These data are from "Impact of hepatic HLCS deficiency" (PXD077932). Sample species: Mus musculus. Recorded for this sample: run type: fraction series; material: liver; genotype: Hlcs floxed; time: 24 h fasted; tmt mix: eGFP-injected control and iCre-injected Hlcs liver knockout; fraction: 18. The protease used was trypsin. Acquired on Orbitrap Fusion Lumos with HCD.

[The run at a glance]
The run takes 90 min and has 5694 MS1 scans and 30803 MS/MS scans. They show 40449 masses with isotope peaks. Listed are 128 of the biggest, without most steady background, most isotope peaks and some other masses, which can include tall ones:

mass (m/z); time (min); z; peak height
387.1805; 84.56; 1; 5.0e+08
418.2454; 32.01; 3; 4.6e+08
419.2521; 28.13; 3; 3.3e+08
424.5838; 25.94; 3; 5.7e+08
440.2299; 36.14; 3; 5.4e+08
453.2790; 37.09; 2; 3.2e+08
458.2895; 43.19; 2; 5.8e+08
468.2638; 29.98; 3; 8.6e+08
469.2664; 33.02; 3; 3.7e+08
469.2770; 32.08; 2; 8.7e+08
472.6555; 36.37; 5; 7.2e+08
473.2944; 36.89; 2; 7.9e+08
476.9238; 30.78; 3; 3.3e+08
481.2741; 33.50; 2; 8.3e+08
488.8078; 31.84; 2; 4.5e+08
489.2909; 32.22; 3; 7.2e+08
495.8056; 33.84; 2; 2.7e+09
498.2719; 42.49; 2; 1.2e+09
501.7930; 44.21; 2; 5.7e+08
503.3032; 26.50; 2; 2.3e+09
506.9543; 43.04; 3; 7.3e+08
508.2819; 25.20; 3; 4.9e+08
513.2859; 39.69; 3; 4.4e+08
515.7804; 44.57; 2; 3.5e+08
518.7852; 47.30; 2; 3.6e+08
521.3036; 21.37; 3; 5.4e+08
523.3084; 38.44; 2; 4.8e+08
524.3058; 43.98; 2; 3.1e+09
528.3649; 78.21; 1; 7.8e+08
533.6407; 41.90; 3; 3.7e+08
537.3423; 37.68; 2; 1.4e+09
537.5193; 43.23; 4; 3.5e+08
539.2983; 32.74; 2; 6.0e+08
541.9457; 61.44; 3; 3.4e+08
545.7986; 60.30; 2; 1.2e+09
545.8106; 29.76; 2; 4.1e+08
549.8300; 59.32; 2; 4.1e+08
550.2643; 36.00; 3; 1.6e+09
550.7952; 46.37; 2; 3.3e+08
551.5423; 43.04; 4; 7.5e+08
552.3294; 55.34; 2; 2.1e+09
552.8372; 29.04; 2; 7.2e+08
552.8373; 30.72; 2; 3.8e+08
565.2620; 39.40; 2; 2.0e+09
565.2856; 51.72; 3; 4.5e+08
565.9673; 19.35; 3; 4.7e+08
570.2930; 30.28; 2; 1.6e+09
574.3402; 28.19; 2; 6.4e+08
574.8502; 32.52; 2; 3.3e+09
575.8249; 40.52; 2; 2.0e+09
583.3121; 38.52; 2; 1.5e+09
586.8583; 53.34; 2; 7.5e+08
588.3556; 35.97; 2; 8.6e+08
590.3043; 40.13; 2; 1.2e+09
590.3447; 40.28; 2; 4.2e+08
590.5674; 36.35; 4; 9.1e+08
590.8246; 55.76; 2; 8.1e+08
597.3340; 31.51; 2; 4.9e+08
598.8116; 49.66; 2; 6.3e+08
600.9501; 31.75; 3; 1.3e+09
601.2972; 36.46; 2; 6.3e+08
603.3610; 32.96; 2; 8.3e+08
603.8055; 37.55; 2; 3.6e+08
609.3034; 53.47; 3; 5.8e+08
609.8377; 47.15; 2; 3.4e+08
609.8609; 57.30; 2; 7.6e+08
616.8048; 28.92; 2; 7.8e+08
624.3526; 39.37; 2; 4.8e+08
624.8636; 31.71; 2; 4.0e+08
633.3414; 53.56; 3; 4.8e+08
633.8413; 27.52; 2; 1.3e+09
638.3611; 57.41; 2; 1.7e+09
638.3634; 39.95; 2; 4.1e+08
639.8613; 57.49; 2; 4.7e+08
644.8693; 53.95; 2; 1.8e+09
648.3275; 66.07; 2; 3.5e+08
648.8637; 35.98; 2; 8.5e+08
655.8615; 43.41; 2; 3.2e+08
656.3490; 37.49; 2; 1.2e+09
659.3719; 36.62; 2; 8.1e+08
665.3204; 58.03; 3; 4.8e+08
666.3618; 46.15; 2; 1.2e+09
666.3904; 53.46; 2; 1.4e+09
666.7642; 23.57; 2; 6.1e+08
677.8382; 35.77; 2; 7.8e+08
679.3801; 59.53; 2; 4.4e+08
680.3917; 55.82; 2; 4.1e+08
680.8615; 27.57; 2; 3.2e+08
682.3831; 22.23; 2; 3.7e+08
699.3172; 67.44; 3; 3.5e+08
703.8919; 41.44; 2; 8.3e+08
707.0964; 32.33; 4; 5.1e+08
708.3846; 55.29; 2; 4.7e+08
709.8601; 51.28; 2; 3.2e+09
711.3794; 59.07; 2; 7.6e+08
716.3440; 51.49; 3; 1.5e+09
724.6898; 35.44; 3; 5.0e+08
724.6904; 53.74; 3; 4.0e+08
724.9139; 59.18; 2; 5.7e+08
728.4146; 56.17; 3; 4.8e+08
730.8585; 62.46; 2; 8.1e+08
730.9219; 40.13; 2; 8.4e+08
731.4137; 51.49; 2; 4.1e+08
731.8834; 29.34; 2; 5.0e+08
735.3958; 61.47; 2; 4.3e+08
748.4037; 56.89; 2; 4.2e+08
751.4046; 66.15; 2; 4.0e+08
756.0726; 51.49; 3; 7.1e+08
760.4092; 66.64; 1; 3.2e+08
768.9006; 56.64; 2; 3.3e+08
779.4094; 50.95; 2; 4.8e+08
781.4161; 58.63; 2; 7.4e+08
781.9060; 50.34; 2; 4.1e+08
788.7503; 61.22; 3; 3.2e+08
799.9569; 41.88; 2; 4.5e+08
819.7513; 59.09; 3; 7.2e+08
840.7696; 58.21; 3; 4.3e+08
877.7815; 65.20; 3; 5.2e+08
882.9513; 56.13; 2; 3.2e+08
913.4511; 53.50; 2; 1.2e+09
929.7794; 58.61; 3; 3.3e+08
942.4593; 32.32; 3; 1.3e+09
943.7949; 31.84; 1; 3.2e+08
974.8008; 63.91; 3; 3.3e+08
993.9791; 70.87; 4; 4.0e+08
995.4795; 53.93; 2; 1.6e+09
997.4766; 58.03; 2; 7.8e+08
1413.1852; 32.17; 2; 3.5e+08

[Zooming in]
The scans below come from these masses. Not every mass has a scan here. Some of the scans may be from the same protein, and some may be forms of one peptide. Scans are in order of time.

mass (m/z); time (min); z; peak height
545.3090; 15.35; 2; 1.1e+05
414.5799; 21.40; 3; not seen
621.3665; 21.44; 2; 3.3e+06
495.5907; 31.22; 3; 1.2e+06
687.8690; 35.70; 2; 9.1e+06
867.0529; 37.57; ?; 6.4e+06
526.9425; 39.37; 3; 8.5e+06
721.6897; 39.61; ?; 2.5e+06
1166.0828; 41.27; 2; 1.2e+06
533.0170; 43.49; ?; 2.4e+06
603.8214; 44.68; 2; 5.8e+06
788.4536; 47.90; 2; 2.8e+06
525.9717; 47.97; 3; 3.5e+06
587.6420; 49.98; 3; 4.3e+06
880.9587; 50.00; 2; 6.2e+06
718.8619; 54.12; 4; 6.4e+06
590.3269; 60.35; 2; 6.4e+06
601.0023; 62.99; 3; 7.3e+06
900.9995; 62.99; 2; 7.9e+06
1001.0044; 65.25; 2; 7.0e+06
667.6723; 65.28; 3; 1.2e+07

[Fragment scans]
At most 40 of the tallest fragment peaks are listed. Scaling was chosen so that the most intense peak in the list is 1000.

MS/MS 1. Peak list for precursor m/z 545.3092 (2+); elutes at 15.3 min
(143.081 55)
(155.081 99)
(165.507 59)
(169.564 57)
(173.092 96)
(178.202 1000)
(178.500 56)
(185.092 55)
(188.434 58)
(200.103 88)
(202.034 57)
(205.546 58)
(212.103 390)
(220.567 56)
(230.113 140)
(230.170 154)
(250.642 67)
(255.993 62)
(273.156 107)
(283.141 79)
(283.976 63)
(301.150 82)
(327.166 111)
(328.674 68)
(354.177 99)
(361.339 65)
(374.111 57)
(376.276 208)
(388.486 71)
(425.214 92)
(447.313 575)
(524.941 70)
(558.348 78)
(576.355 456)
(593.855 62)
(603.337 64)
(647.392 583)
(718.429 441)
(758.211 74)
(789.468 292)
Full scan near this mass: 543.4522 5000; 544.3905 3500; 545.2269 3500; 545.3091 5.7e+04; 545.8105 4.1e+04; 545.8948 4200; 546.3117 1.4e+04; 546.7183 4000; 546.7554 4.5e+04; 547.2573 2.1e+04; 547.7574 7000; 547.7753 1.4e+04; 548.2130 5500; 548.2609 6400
Shortlist:
1. ATGAAAAEAK[TMT6plex] (99%)
Protein: ATP-binding cassette sub-family F member 1 (Abcf1, Q6P542)
Assigned peaks: 143.081 internal-AA; 155.081 b2-H2O; 173.092 b2; 200.103 internal-GAA; 212.103 b3-H2O; 230.113 b3; 230.170 whole tag; 273.156 a4; 283.141 b4-H2O; 301.150 b4; 354.177 b5-H2O; 376.276 y1; 425.214 b6-H2O; 447.313 y2; 558.348 y3-H2O; 576.355 y3; 647.392 y4; 718.429 y5; 789.468 y6

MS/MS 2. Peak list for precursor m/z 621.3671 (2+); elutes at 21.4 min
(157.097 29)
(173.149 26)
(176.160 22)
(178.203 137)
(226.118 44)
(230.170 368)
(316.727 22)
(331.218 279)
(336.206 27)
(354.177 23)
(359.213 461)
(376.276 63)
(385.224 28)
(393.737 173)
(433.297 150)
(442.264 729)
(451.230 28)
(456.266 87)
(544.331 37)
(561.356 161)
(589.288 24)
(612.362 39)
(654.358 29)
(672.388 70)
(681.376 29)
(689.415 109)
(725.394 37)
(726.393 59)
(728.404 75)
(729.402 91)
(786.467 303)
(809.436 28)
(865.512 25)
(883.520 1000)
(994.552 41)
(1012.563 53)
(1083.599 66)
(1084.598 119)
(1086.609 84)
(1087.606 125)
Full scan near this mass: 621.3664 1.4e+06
Shortlist:
1. [TMT6plex]-EPPQQGK[TMT6plex] (99%)
Protein: ATP-binding cassette sub-family F member 1 (Abcf1, Q6P542)
Assigned peaks: 226.118 internal-PQ; 230.170 whole tag; 331.218 a1; 354.177 internal-PQQ; 359.213 b1; 376.276 y1; 385.224 y5-NH3²⁺; 393.737 y5²⁺; 433.297 y2; 442.264 y6²⁺; 451.230 internal-PPQQ; 456.266 b2; 544.331 y3-NH3; 561.356 y3; 612.362 prec-H2O²⁺; 672.388 y4-NH3; 681.376 b4; 689.415 y4; 786.467 y5; 809.436 b5; 883.520 y6

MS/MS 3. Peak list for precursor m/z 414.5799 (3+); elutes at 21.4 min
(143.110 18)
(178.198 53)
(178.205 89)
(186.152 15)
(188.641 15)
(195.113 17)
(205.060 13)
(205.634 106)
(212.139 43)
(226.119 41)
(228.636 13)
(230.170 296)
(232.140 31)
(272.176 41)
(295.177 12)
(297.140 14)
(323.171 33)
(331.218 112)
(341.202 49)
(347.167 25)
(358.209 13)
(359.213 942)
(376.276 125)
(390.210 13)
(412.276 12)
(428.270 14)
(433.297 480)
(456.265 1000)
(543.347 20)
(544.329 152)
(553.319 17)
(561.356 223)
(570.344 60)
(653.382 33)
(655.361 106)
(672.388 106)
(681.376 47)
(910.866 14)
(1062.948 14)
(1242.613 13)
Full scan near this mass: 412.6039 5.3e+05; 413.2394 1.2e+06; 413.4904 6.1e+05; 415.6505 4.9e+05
The same neutral mass as scan 2, in a different charge state and at about the same time. Shared peaks include scan 2's b1, b2, b4, y1, y2 and y3.
Shortlist:
1. [TMT6plex]-EPPQQGK[TMT6plex] (99%)
Protein: ATP-binding cassette sub-family F member 1 (Abcf1, Q6P542)
Assigned peaks: 188.641 y1²⁺; 195.113 internal-PP; 226.119 internal-PQ; 230.170 whole tag; 295.177 y6³⁺; 323.171 internal-PPQ; 331.218 a1; 359.213 b1; 376.276 y1; 428.270 a2; 433.297 y2; 456.265 b2; 543.347 y3-H2O; 544.329 y3-NH3; 553.319 b3; 561.356 y3; 653.382 a4; 672.388 y4-NH3; 681.376 b4

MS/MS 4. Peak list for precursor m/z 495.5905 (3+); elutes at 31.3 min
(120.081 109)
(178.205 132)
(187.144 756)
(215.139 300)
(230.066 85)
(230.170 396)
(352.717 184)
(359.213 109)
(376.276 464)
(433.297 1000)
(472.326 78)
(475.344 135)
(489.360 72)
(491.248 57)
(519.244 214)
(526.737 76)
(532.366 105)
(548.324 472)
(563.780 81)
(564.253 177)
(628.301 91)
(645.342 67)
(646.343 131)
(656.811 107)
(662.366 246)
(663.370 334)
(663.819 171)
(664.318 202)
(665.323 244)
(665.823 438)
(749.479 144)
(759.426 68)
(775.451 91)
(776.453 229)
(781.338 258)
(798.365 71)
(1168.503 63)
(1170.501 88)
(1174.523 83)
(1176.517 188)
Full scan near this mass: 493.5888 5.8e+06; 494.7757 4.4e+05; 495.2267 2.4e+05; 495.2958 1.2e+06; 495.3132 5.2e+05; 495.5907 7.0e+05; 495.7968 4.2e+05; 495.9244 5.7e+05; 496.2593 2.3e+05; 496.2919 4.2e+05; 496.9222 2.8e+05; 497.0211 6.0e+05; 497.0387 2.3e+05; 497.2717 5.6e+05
Shortlist:
1. [TMT6plex]-EC[Carbamidomethyl]FDRDGK[TMT6plex] (99%)
Protein: Major vault protein (Mvp, Q9EQK5)
Assigned peaks: 120.081 immonium F; 230.170 whole tag; 352.717 y4²⁺; 359.213 b1; 376.276 y1; 433.297 y2; 491.248 a2; 519.244 b2; 526.737 b6²⁺; 548.324 y3; 563.780 y7²⁺; 781.338 b4

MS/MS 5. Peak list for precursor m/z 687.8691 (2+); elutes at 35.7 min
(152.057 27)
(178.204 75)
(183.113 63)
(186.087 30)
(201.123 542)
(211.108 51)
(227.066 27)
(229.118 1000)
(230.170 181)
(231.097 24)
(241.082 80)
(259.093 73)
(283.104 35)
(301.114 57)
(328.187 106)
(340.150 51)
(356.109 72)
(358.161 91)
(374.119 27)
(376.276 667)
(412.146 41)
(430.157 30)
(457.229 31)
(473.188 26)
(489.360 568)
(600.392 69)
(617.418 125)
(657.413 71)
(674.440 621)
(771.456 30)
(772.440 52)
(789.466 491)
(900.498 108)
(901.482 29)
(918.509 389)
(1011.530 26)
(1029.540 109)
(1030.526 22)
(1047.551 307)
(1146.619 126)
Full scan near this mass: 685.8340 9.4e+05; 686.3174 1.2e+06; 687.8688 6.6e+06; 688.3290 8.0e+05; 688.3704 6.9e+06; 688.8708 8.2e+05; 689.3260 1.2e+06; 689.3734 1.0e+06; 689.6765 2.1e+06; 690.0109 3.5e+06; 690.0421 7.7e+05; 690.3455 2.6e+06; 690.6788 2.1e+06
Shortlist:
1. VEVEEDGQLK[TMT6plex] (99%)
Protein: DnaJ homolog subfamily B member 6 (Dnajb6, O54946) (or a close relative)
Assigned peaks: 186.087 internal-GQ; 201.123 a2; 211.108 b2-H2O; 229.118 b2; 230.170 whole tag; 231.097 internal-EE-CO; 241.082 internal-EE-H2O; 259.093 internal-EE; 301.114 internal-DGQ; 328.187 b3; 340.150 internal-EVE-H2O; 356.109 internal-EED-H2O; 358.161 internal-EVE; 374.119 internal-EED; 376.276 y1; 430.157 internal-EDGQ; 457.229 b4; 473.188 internal-VEED; 489.360 y2; 600.392 y3-NH3; 617.418 y3; 657.413 y4-NH3; 674.440 y4; 771.456 y5-H2O; 772.440 y5-NH3; 789.466 y5; 900.498 y6-H2O; 901.482 y6-NH3; 918.509 y6; 1029.540 y7-H2O; 1030.526 y7-NH3; 1047.551 y7; 1146.619 y8

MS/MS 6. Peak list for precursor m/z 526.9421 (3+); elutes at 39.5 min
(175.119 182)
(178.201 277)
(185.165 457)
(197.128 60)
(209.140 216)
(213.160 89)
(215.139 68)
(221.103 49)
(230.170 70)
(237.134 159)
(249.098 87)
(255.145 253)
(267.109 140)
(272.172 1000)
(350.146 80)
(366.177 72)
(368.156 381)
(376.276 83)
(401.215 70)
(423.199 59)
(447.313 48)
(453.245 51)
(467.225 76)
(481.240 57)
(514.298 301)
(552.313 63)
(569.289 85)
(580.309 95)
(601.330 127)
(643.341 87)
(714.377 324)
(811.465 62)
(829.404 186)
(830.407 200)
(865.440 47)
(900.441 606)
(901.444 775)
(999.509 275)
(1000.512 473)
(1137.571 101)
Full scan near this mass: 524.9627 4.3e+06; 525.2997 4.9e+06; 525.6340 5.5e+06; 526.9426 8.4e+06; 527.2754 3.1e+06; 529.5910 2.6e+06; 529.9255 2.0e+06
Shortlist: no peptide assigned

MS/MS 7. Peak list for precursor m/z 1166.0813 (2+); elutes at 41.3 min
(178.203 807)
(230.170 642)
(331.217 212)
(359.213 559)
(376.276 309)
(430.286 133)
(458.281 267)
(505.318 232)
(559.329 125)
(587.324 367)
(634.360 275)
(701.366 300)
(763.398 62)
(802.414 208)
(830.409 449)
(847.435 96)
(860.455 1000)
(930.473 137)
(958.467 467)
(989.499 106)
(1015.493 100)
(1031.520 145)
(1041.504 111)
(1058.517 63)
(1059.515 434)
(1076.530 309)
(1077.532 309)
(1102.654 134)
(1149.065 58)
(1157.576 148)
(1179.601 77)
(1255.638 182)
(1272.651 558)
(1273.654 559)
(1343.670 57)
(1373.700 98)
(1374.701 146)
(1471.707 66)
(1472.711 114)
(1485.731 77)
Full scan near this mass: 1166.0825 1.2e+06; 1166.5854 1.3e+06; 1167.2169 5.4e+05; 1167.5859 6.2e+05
Shortlist:
1. [TMT6plex]-EVENEQTPVSEPEEEK[TMT6plex] (99%)
Protein: Band 4.1-like protein 2 (Epb41l2, O70318)
Assigned peaks: 230.170 whole tag; 331.217 a1; 359.213 b1; 376.276 y1; 430.286 a2; 458.281 b2; 505.318 y2; 559.329 a3; 587.324 b3; 634.360 y3; 701.366 b4; 763.398 y4; 802.414 a5; 830.409 b5; 860.455 y5; 930.473 a6; 958.467 b6; 989.499 y6; 1031.520 a7; 1041.504 b7-H2O; 1058.517 y7-H2O; 1059.515 b7; 1076.530 y7; 1077.532 y7 iso1; 1157.576 prec-NH3²⁺; 1255.638 b9; 1272.651 y9; 1273.654 y9 iso1; 1373.700 y10; 1374.701 y10 iso1; 1471.707 b11; 1472.711 b11 iso1

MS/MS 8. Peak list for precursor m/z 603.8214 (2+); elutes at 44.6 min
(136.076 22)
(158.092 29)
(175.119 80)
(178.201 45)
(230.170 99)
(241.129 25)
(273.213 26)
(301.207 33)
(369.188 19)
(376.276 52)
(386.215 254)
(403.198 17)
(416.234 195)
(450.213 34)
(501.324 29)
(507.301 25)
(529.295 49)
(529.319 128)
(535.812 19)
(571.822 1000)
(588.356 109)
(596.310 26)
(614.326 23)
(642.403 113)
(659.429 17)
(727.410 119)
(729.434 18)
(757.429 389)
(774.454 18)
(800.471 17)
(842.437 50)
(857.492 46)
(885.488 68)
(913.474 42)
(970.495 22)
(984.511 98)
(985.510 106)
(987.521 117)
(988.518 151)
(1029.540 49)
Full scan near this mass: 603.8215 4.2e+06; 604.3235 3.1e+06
Shortlist:
1. [TMT6plex]-ADILDQM[Oxidation]R (99%)
Protein: Aspartoacylase (Aspa, Q8R3P0)
Assigned peaks: 158.092 y1-NH3; 175.119 y1; 230.170 whole tag; 273.213 a1; 301.207 b1; 386.215 y3-CH4SO; 416.234 b2; 450.213 y3; 501.324 a3; 529.319 b3; 571.822 prec-CH4SO²⁺; 614.326 y5-CH4SO; 642.403 b4; 727.410 y6-CH4SO; 729.434 a5; 757.429 b5; 842.437 y7-CH4SO; 857.492 a6; 885.488 b6

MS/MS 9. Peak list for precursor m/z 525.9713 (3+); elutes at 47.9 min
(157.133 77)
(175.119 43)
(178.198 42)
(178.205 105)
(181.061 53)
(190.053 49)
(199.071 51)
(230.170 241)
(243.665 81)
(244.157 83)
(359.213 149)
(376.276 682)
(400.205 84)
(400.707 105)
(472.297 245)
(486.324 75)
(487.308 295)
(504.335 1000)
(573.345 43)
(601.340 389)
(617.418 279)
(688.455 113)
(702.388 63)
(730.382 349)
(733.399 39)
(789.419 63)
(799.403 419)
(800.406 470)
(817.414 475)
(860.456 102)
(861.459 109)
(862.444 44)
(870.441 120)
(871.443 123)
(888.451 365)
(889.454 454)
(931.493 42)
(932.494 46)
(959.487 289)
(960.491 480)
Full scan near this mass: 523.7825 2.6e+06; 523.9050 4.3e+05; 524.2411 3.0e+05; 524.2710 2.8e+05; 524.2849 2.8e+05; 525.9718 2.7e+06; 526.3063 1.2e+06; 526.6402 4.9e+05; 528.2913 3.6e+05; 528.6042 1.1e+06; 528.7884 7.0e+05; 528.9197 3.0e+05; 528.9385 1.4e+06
Shortlist:
1. [TMT6plex]-ELEESAAIQK[TMT6plex] (99%)
Protein: Monoacylglycerol lipase ABHD6 (Abhd6, Q8R2Y0)
Assigned peaks: 230.170 whole tag; 244.157 y2-NH3²⁺; 359.213 b1; 376.276 y1; 472.297 b2; 486.324 y2-H2O; 487.308 y2-NH3; 504.335 y2; 573.345 a3; 601.340 b3; 617.418 y3; 688.455 y4; 702.388 a4; 730.382 b4; 789.419 a5; 799.403 b5-H2O; 817.414 b5; 860.456 a6; 861.459 a6 iso1; 870.441 b6-H2O; 871.443 b6-H2O iso1; 888.451 b6; 931.493 a7; 932.494 a7 iso1; 959.487 b7

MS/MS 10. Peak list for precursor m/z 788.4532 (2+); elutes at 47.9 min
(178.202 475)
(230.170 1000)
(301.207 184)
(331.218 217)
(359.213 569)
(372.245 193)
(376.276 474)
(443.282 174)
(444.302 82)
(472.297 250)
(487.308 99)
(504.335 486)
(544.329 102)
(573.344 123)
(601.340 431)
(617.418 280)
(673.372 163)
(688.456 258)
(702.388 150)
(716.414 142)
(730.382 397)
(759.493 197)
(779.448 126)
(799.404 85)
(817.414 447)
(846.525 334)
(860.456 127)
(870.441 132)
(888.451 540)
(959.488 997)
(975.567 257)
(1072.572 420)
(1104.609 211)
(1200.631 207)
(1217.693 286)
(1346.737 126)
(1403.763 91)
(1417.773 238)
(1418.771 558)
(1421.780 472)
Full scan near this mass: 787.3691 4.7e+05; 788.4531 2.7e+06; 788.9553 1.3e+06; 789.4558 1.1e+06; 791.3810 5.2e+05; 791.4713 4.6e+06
The same neutral mass as scan 9, in a different charge state and at about the same time. Shared peaks include that scan's b4, b5, b6, b7, y1, y2, y3 and y4.
Shortlist:
1. [TMT6plex]-ELEESAAIQK[TMT6plex] (99%)
Protein: Monoacylglycerol lipase ABHD6 (Abhd6, Q8R2Y0)
Assigned peaks: 230.170 whole tag; 331.218 a1; 359.213 b1; 376.276 y1; 444.302 a2; 472.297 b2; 487.308 y2-NH3; 504.335 y2; 573.344 a3; 601.340 b3; 617.418 y3; 688.456 y4; 702.388 a4; 730.382 b4; 759.493 y5; 779.448 prec-H2O²⁺; 799.404 b5-H2O; 817.414 b5; 846.525 y6; 860.456 a6; 870.441 b6-H2O; 888.451 b6; 959.488 b7; 975.567 y7; 1072.572 b8; 1104.609 y8; 1200.631 b9; 1217.693 y9

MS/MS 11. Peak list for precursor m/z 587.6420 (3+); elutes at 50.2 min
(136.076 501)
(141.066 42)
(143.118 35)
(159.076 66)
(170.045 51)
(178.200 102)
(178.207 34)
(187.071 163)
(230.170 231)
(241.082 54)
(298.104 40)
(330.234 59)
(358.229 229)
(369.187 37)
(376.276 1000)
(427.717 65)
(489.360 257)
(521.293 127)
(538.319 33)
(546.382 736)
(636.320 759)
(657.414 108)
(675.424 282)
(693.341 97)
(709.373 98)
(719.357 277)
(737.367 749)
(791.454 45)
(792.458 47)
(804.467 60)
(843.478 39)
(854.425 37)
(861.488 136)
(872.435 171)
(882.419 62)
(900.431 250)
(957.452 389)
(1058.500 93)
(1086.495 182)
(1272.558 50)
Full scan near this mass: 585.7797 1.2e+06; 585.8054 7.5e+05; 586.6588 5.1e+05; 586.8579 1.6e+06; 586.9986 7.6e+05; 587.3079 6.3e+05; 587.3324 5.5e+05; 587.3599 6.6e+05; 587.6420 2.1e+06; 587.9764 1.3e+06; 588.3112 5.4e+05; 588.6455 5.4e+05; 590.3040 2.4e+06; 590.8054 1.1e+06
Shortlist:
1. [TMT6plex]-QYDTYGEEGLK[TMT6plex] (99%)
Protein: DnaJ homolog subfamily B member 11 (Dnajb11, Q99KV1)
Assigned peaks: 136.076 immonium Y; 159.076 internal-GE-CO; 187.071 internal-GE; 230.170 whole tag; 330.234 a1; 358.229 b1; 376.276 y1; 489.360 y2; 521.293 b2; 546.382 y3; 636.320 b3; 657.414 y4-H2O; 675.424 y4; 693.341 y10-H2O²⁺; 709.373 a4; 719.357 b4-H2O; 737.367 b4; 804.467 y5; 843.478 y6-H2O; 861.488 y6; 872.435 a5; 882.419 b5-H2O; 900.431 b5; 957.452 b6; 1058.500 a7; 1086.495 b7; 1272.558 b9

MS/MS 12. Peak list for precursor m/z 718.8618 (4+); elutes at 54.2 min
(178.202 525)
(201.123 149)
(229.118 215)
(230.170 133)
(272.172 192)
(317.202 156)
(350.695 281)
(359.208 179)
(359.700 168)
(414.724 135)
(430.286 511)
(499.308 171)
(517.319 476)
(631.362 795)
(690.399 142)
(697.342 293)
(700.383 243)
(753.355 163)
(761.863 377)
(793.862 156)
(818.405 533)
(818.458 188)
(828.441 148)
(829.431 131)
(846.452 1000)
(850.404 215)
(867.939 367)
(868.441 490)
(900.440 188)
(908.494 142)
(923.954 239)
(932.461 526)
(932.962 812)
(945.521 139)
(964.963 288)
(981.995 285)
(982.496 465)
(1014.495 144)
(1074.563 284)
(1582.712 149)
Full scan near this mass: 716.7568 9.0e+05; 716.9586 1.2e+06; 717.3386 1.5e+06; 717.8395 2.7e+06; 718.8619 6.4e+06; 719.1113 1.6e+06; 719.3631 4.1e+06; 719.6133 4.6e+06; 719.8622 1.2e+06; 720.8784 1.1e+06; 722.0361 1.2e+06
Shortlist:
1. [TMT6plex]-SISNSQVEVLENC[Carbamidomethyl]GHSVVM[Oxidation]ERPR (90%)
Protein: Monoacylglycerol lipase ABHD6 (Abhd6, Q8R2Y0)
Assigned peaks: 230.170 whole tag; 272.172 y2; 317.202 b1; 430.286 b2; 499.308 b3-H2O; 517.319 b3; 631.362 b4; 700.383 b5-H2O; 761.863 y13-CH4SO²⁺; 793.862 y13²⁺; 818.405 y14-CH4SO²⁺; 818.458 a6; 828.441 b6-H2O; 829.431 b6-NH3; 846.452 b6; 850.404 y14²⁺; 945.521 b7; 1074.563 b8

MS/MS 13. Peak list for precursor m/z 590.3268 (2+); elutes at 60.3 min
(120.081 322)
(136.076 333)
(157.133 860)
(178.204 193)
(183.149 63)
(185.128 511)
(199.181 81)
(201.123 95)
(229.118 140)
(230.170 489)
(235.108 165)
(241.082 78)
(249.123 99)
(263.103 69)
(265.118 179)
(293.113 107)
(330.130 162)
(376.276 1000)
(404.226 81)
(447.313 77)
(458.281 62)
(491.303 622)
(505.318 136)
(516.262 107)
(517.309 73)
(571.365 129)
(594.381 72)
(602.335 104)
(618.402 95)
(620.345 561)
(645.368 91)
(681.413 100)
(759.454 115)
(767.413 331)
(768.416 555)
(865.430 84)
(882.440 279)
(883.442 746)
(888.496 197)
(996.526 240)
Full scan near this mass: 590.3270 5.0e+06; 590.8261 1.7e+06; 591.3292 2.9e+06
Shortlist:
1. ALLDFEDK[TMT6plex] (99%)
Protein: Major vault protein (Mvp, Q9EQK5)
Assigned peaks: 120.081 immonium F; 157.133 a2; 185.128 b2; 201.123 internal-LD-CO; 229.118 internal-LD; 230.170 whole tag; 235.108 internal-DF-CO; 263.103 internal-DF; 376.276 y1; 491.303 y2; 602.335 y3-H2O; 620.345 y3; 767.413 y4; 882.440 y5

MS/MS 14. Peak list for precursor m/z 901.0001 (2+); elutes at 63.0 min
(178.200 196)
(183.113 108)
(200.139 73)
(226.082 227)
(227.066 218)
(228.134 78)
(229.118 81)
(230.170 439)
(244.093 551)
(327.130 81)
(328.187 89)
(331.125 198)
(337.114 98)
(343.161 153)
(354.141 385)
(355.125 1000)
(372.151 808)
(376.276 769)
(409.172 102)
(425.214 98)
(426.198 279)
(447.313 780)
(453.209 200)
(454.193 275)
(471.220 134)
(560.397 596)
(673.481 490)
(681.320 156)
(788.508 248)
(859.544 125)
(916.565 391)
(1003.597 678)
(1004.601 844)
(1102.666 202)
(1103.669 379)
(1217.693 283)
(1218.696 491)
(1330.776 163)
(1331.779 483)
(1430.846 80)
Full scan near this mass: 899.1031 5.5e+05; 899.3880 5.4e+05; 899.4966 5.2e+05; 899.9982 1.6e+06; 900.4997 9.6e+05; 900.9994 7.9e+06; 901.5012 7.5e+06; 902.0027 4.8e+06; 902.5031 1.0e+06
Shortlist:
1. QDQVLDVSGADILAK[TMT6plex] (99%)
Protein: Monoacylglycerol lipase ABHD6 (Abhd6, Q8R2Y0)
Assigned peaks: 200.139 internal-QV-CO; 226.082 b2-H2O; 227.066 b2-NH3; 228.134 internal-QV; 229.118 internal-LD; 230.170 whole tag; 244.093 b2; 328.187 internal-VLD; 331.125 internal-SGAD; 343.161 internal-DQV; 354.141 b3-H2O; 355.125 b3-NH3; 372.151 b3; 376.276 y1; 447.313 y2; 453.209 b4-H2O; 454.193 b4-NH3; 471.220 b4; 560.397 y3; 673.481 y4; 681.320 b6-H2O; 788.508 y5; 859.544 y6; 916.565 y7; 1003.597 y8; 1004.601 y8 iso1; 1102.666 y9; 1217.693 y10; 1330.776 y11

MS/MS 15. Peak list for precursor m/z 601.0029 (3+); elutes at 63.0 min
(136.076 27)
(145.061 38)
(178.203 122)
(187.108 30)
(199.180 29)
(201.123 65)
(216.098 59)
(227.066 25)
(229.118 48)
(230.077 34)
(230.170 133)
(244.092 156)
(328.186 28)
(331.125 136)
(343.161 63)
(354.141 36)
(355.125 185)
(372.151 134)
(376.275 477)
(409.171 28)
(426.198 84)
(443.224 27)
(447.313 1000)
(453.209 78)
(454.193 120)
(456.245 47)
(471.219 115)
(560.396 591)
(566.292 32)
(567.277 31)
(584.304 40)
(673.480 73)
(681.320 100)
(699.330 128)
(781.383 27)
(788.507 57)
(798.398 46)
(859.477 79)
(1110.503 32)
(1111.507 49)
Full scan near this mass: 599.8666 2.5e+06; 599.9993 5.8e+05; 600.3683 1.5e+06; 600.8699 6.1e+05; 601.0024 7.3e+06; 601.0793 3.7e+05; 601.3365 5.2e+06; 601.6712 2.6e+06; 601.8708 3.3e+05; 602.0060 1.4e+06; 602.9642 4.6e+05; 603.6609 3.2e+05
Same neutral mass as scan 14, at another charge and at about the same time. The peaks in common include scan 14's b2, b3, b4, y1, y2, y3, y4 and y5.
Shortlist:
1. QDQVLDVSGADILAK[TMT6plex] (99%)
Protein: Monoacylglycerol lipase ABHD6 (Abhd6, Q8R2Y0)
Assigned peaks: 145.061 internal-SG; 187.108 internal-VS; 201.123 internal-LD-CO; 216.098 a2; 227.066 b2-NH3; 229.118 internal-LD; 230.170 whole tag; 244.092 b2; 328.186 internal-VLD; 331.125 internal-SGAD; 343.161 internal-DQV; 354.141 b3-H2O; 355.125 b3-NH3; 372.151 b3; 376.275 y1; 443.224 a4; 447.313 y2; 453.209 b4-H2O; 454.193 b4-NH3; 456.245 internal-DQVL; 471.219 b4; 560.396 y3; 566.292 b5-H2O; 567.277 b5-NH3; 584.304 b5; 673.480 y4; 681.320 b6-H2O; 699.330 b6; 788.507 y5; 798.398 b7; 1110.503 b11-H2O

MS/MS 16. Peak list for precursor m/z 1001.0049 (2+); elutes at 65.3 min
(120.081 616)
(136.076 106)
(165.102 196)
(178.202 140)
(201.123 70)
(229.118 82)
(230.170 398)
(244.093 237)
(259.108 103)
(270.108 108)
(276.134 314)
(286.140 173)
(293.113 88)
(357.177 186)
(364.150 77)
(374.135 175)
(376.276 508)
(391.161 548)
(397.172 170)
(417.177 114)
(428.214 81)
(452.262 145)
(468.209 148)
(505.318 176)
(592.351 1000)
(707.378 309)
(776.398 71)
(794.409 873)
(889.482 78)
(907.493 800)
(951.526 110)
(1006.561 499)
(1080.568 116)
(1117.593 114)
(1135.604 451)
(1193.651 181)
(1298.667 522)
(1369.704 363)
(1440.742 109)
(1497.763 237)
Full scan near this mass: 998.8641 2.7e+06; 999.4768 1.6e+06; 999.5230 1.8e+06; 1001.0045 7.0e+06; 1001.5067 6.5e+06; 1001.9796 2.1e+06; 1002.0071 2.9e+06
Shortlist:
1. FQDLGAAYEVLSDSEK[TMT6plex] (99%)
Protein: DnaJ homolog subfamily B member 11 (Dnajb11, Q99KV1)
Assigned peaks: 120.081 immonium F; 136.076 immonium Y; 201.123 internal-LS; 229.118 internal-DL; 230.170 whole tag; 244.093 internal-QD; 259.108 b2-NH3; 276.134 b2; 286.140 internal-DLG; 293.113 internal-YE; 357.177 internal-QDL; 364.150 internal-AYE; 374.135 b3-NH3; 376.276 y1; 391.161 b3; 505.318 y2; 592.351 y3; 707.378 y4; 776.398 y5-H2O; 794.409 y5; 889.482 y6-H2O; 907.493 y6; 1006.561 y7; 1117.593 y8-H2O; 1135.604 y8; 1298.667 y9; 1369.704 y10; 1440.742 y11; 1497.763 y12

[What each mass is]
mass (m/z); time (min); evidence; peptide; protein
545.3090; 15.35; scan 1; ATGAAAAEAK[TMT6plex]; Abcf1
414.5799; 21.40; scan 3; [TMT6plex]-EPPQQGK[TMT6plex]; Abcf1
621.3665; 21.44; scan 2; [TMT6plex]-EPPQQGK[TMT6plex]; Abcf1
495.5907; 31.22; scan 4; [TMT6plex]-EC[Carbamidomethyl]FDRDGK[TMT6plex]; Mvp
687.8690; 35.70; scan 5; VEVEEDGQLK[TMT6plex]; Dnajb6 (or a close relative)
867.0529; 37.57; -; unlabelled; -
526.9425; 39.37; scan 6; unlabelled; -
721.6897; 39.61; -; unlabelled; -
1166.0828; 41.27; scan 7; [TMT6plex]-EVENEQTPVSEPEEEK[TMT6plex]; Epb41l2
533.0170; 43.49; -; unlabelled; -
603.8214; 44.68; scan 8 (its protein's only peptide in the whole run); [TMT6plex]-ADILDQM[Oxidation]R; Aspa (rests on one peptide)
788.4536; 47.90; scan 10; [TMT6plex]-ELEESAAIQK[TMT6plex]; Abhd6
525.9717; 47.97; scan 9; [TMT6plex]-ELEESAAIQK[TMT6plex]; Abhd6
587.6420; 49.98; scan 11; [TMT6plex]-QYDTYGEEGLK[TMT6plex]; Dnajb11
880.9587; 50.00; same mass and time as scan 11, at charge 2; [TMT6plex]-QYDTYGEEGLK[TMT6plex]; Dnajb11
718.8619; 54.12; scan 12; [TMT6plex]-SISNSQVEVLENC[Carbamidomethyl]GHSVVM[Oxidation]ERPR; Abhd6
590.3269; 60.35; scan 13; ALLDFEDK[TMT6plex]; Mvp
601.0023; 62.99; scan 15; QDQVLDVSGADILAK[TMT6plex]; Abhd6
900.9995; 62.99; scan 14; QDQVLDVSGADILAK[TMT6plex]; Abhd6
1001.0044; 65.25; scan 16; FQDLGAAYEVLSDSEK[TMT6plex]; Dnajb11
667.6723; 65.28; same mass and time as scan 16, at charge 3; FQDLGAAYEVLSDSEK[TMT6plex]; Dnajb11

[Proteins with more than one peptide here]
- Scans 1, 2 and 3: 2 peptides of ATP-binding cassette sub-family F member 1 (Abcf1, Q6P542). These scans cover residues 208-214 and 413-422 of its 837 residues.
- Scans 4 and 13: 2 peptides of Major vault protein (Mvp, Q9EQK5). These scans cover residues 125-132 and 181-188 of its 861 residues.
- Scans 9, 10, 12, 14 and 15: 3 peptides of Monoacylglycerol lipase ABHD6 (Abhd6, Q8R2Y0). These scans cover residues 190-199 and 277-314 of its 336 residues.
- Scans 11 and 16: 2 peptides of DnaJ homolog subfamily B member 11 (Dnajb11, Q99KV1). These scans cover residues 67-82 and 85-95 of its 358 residues.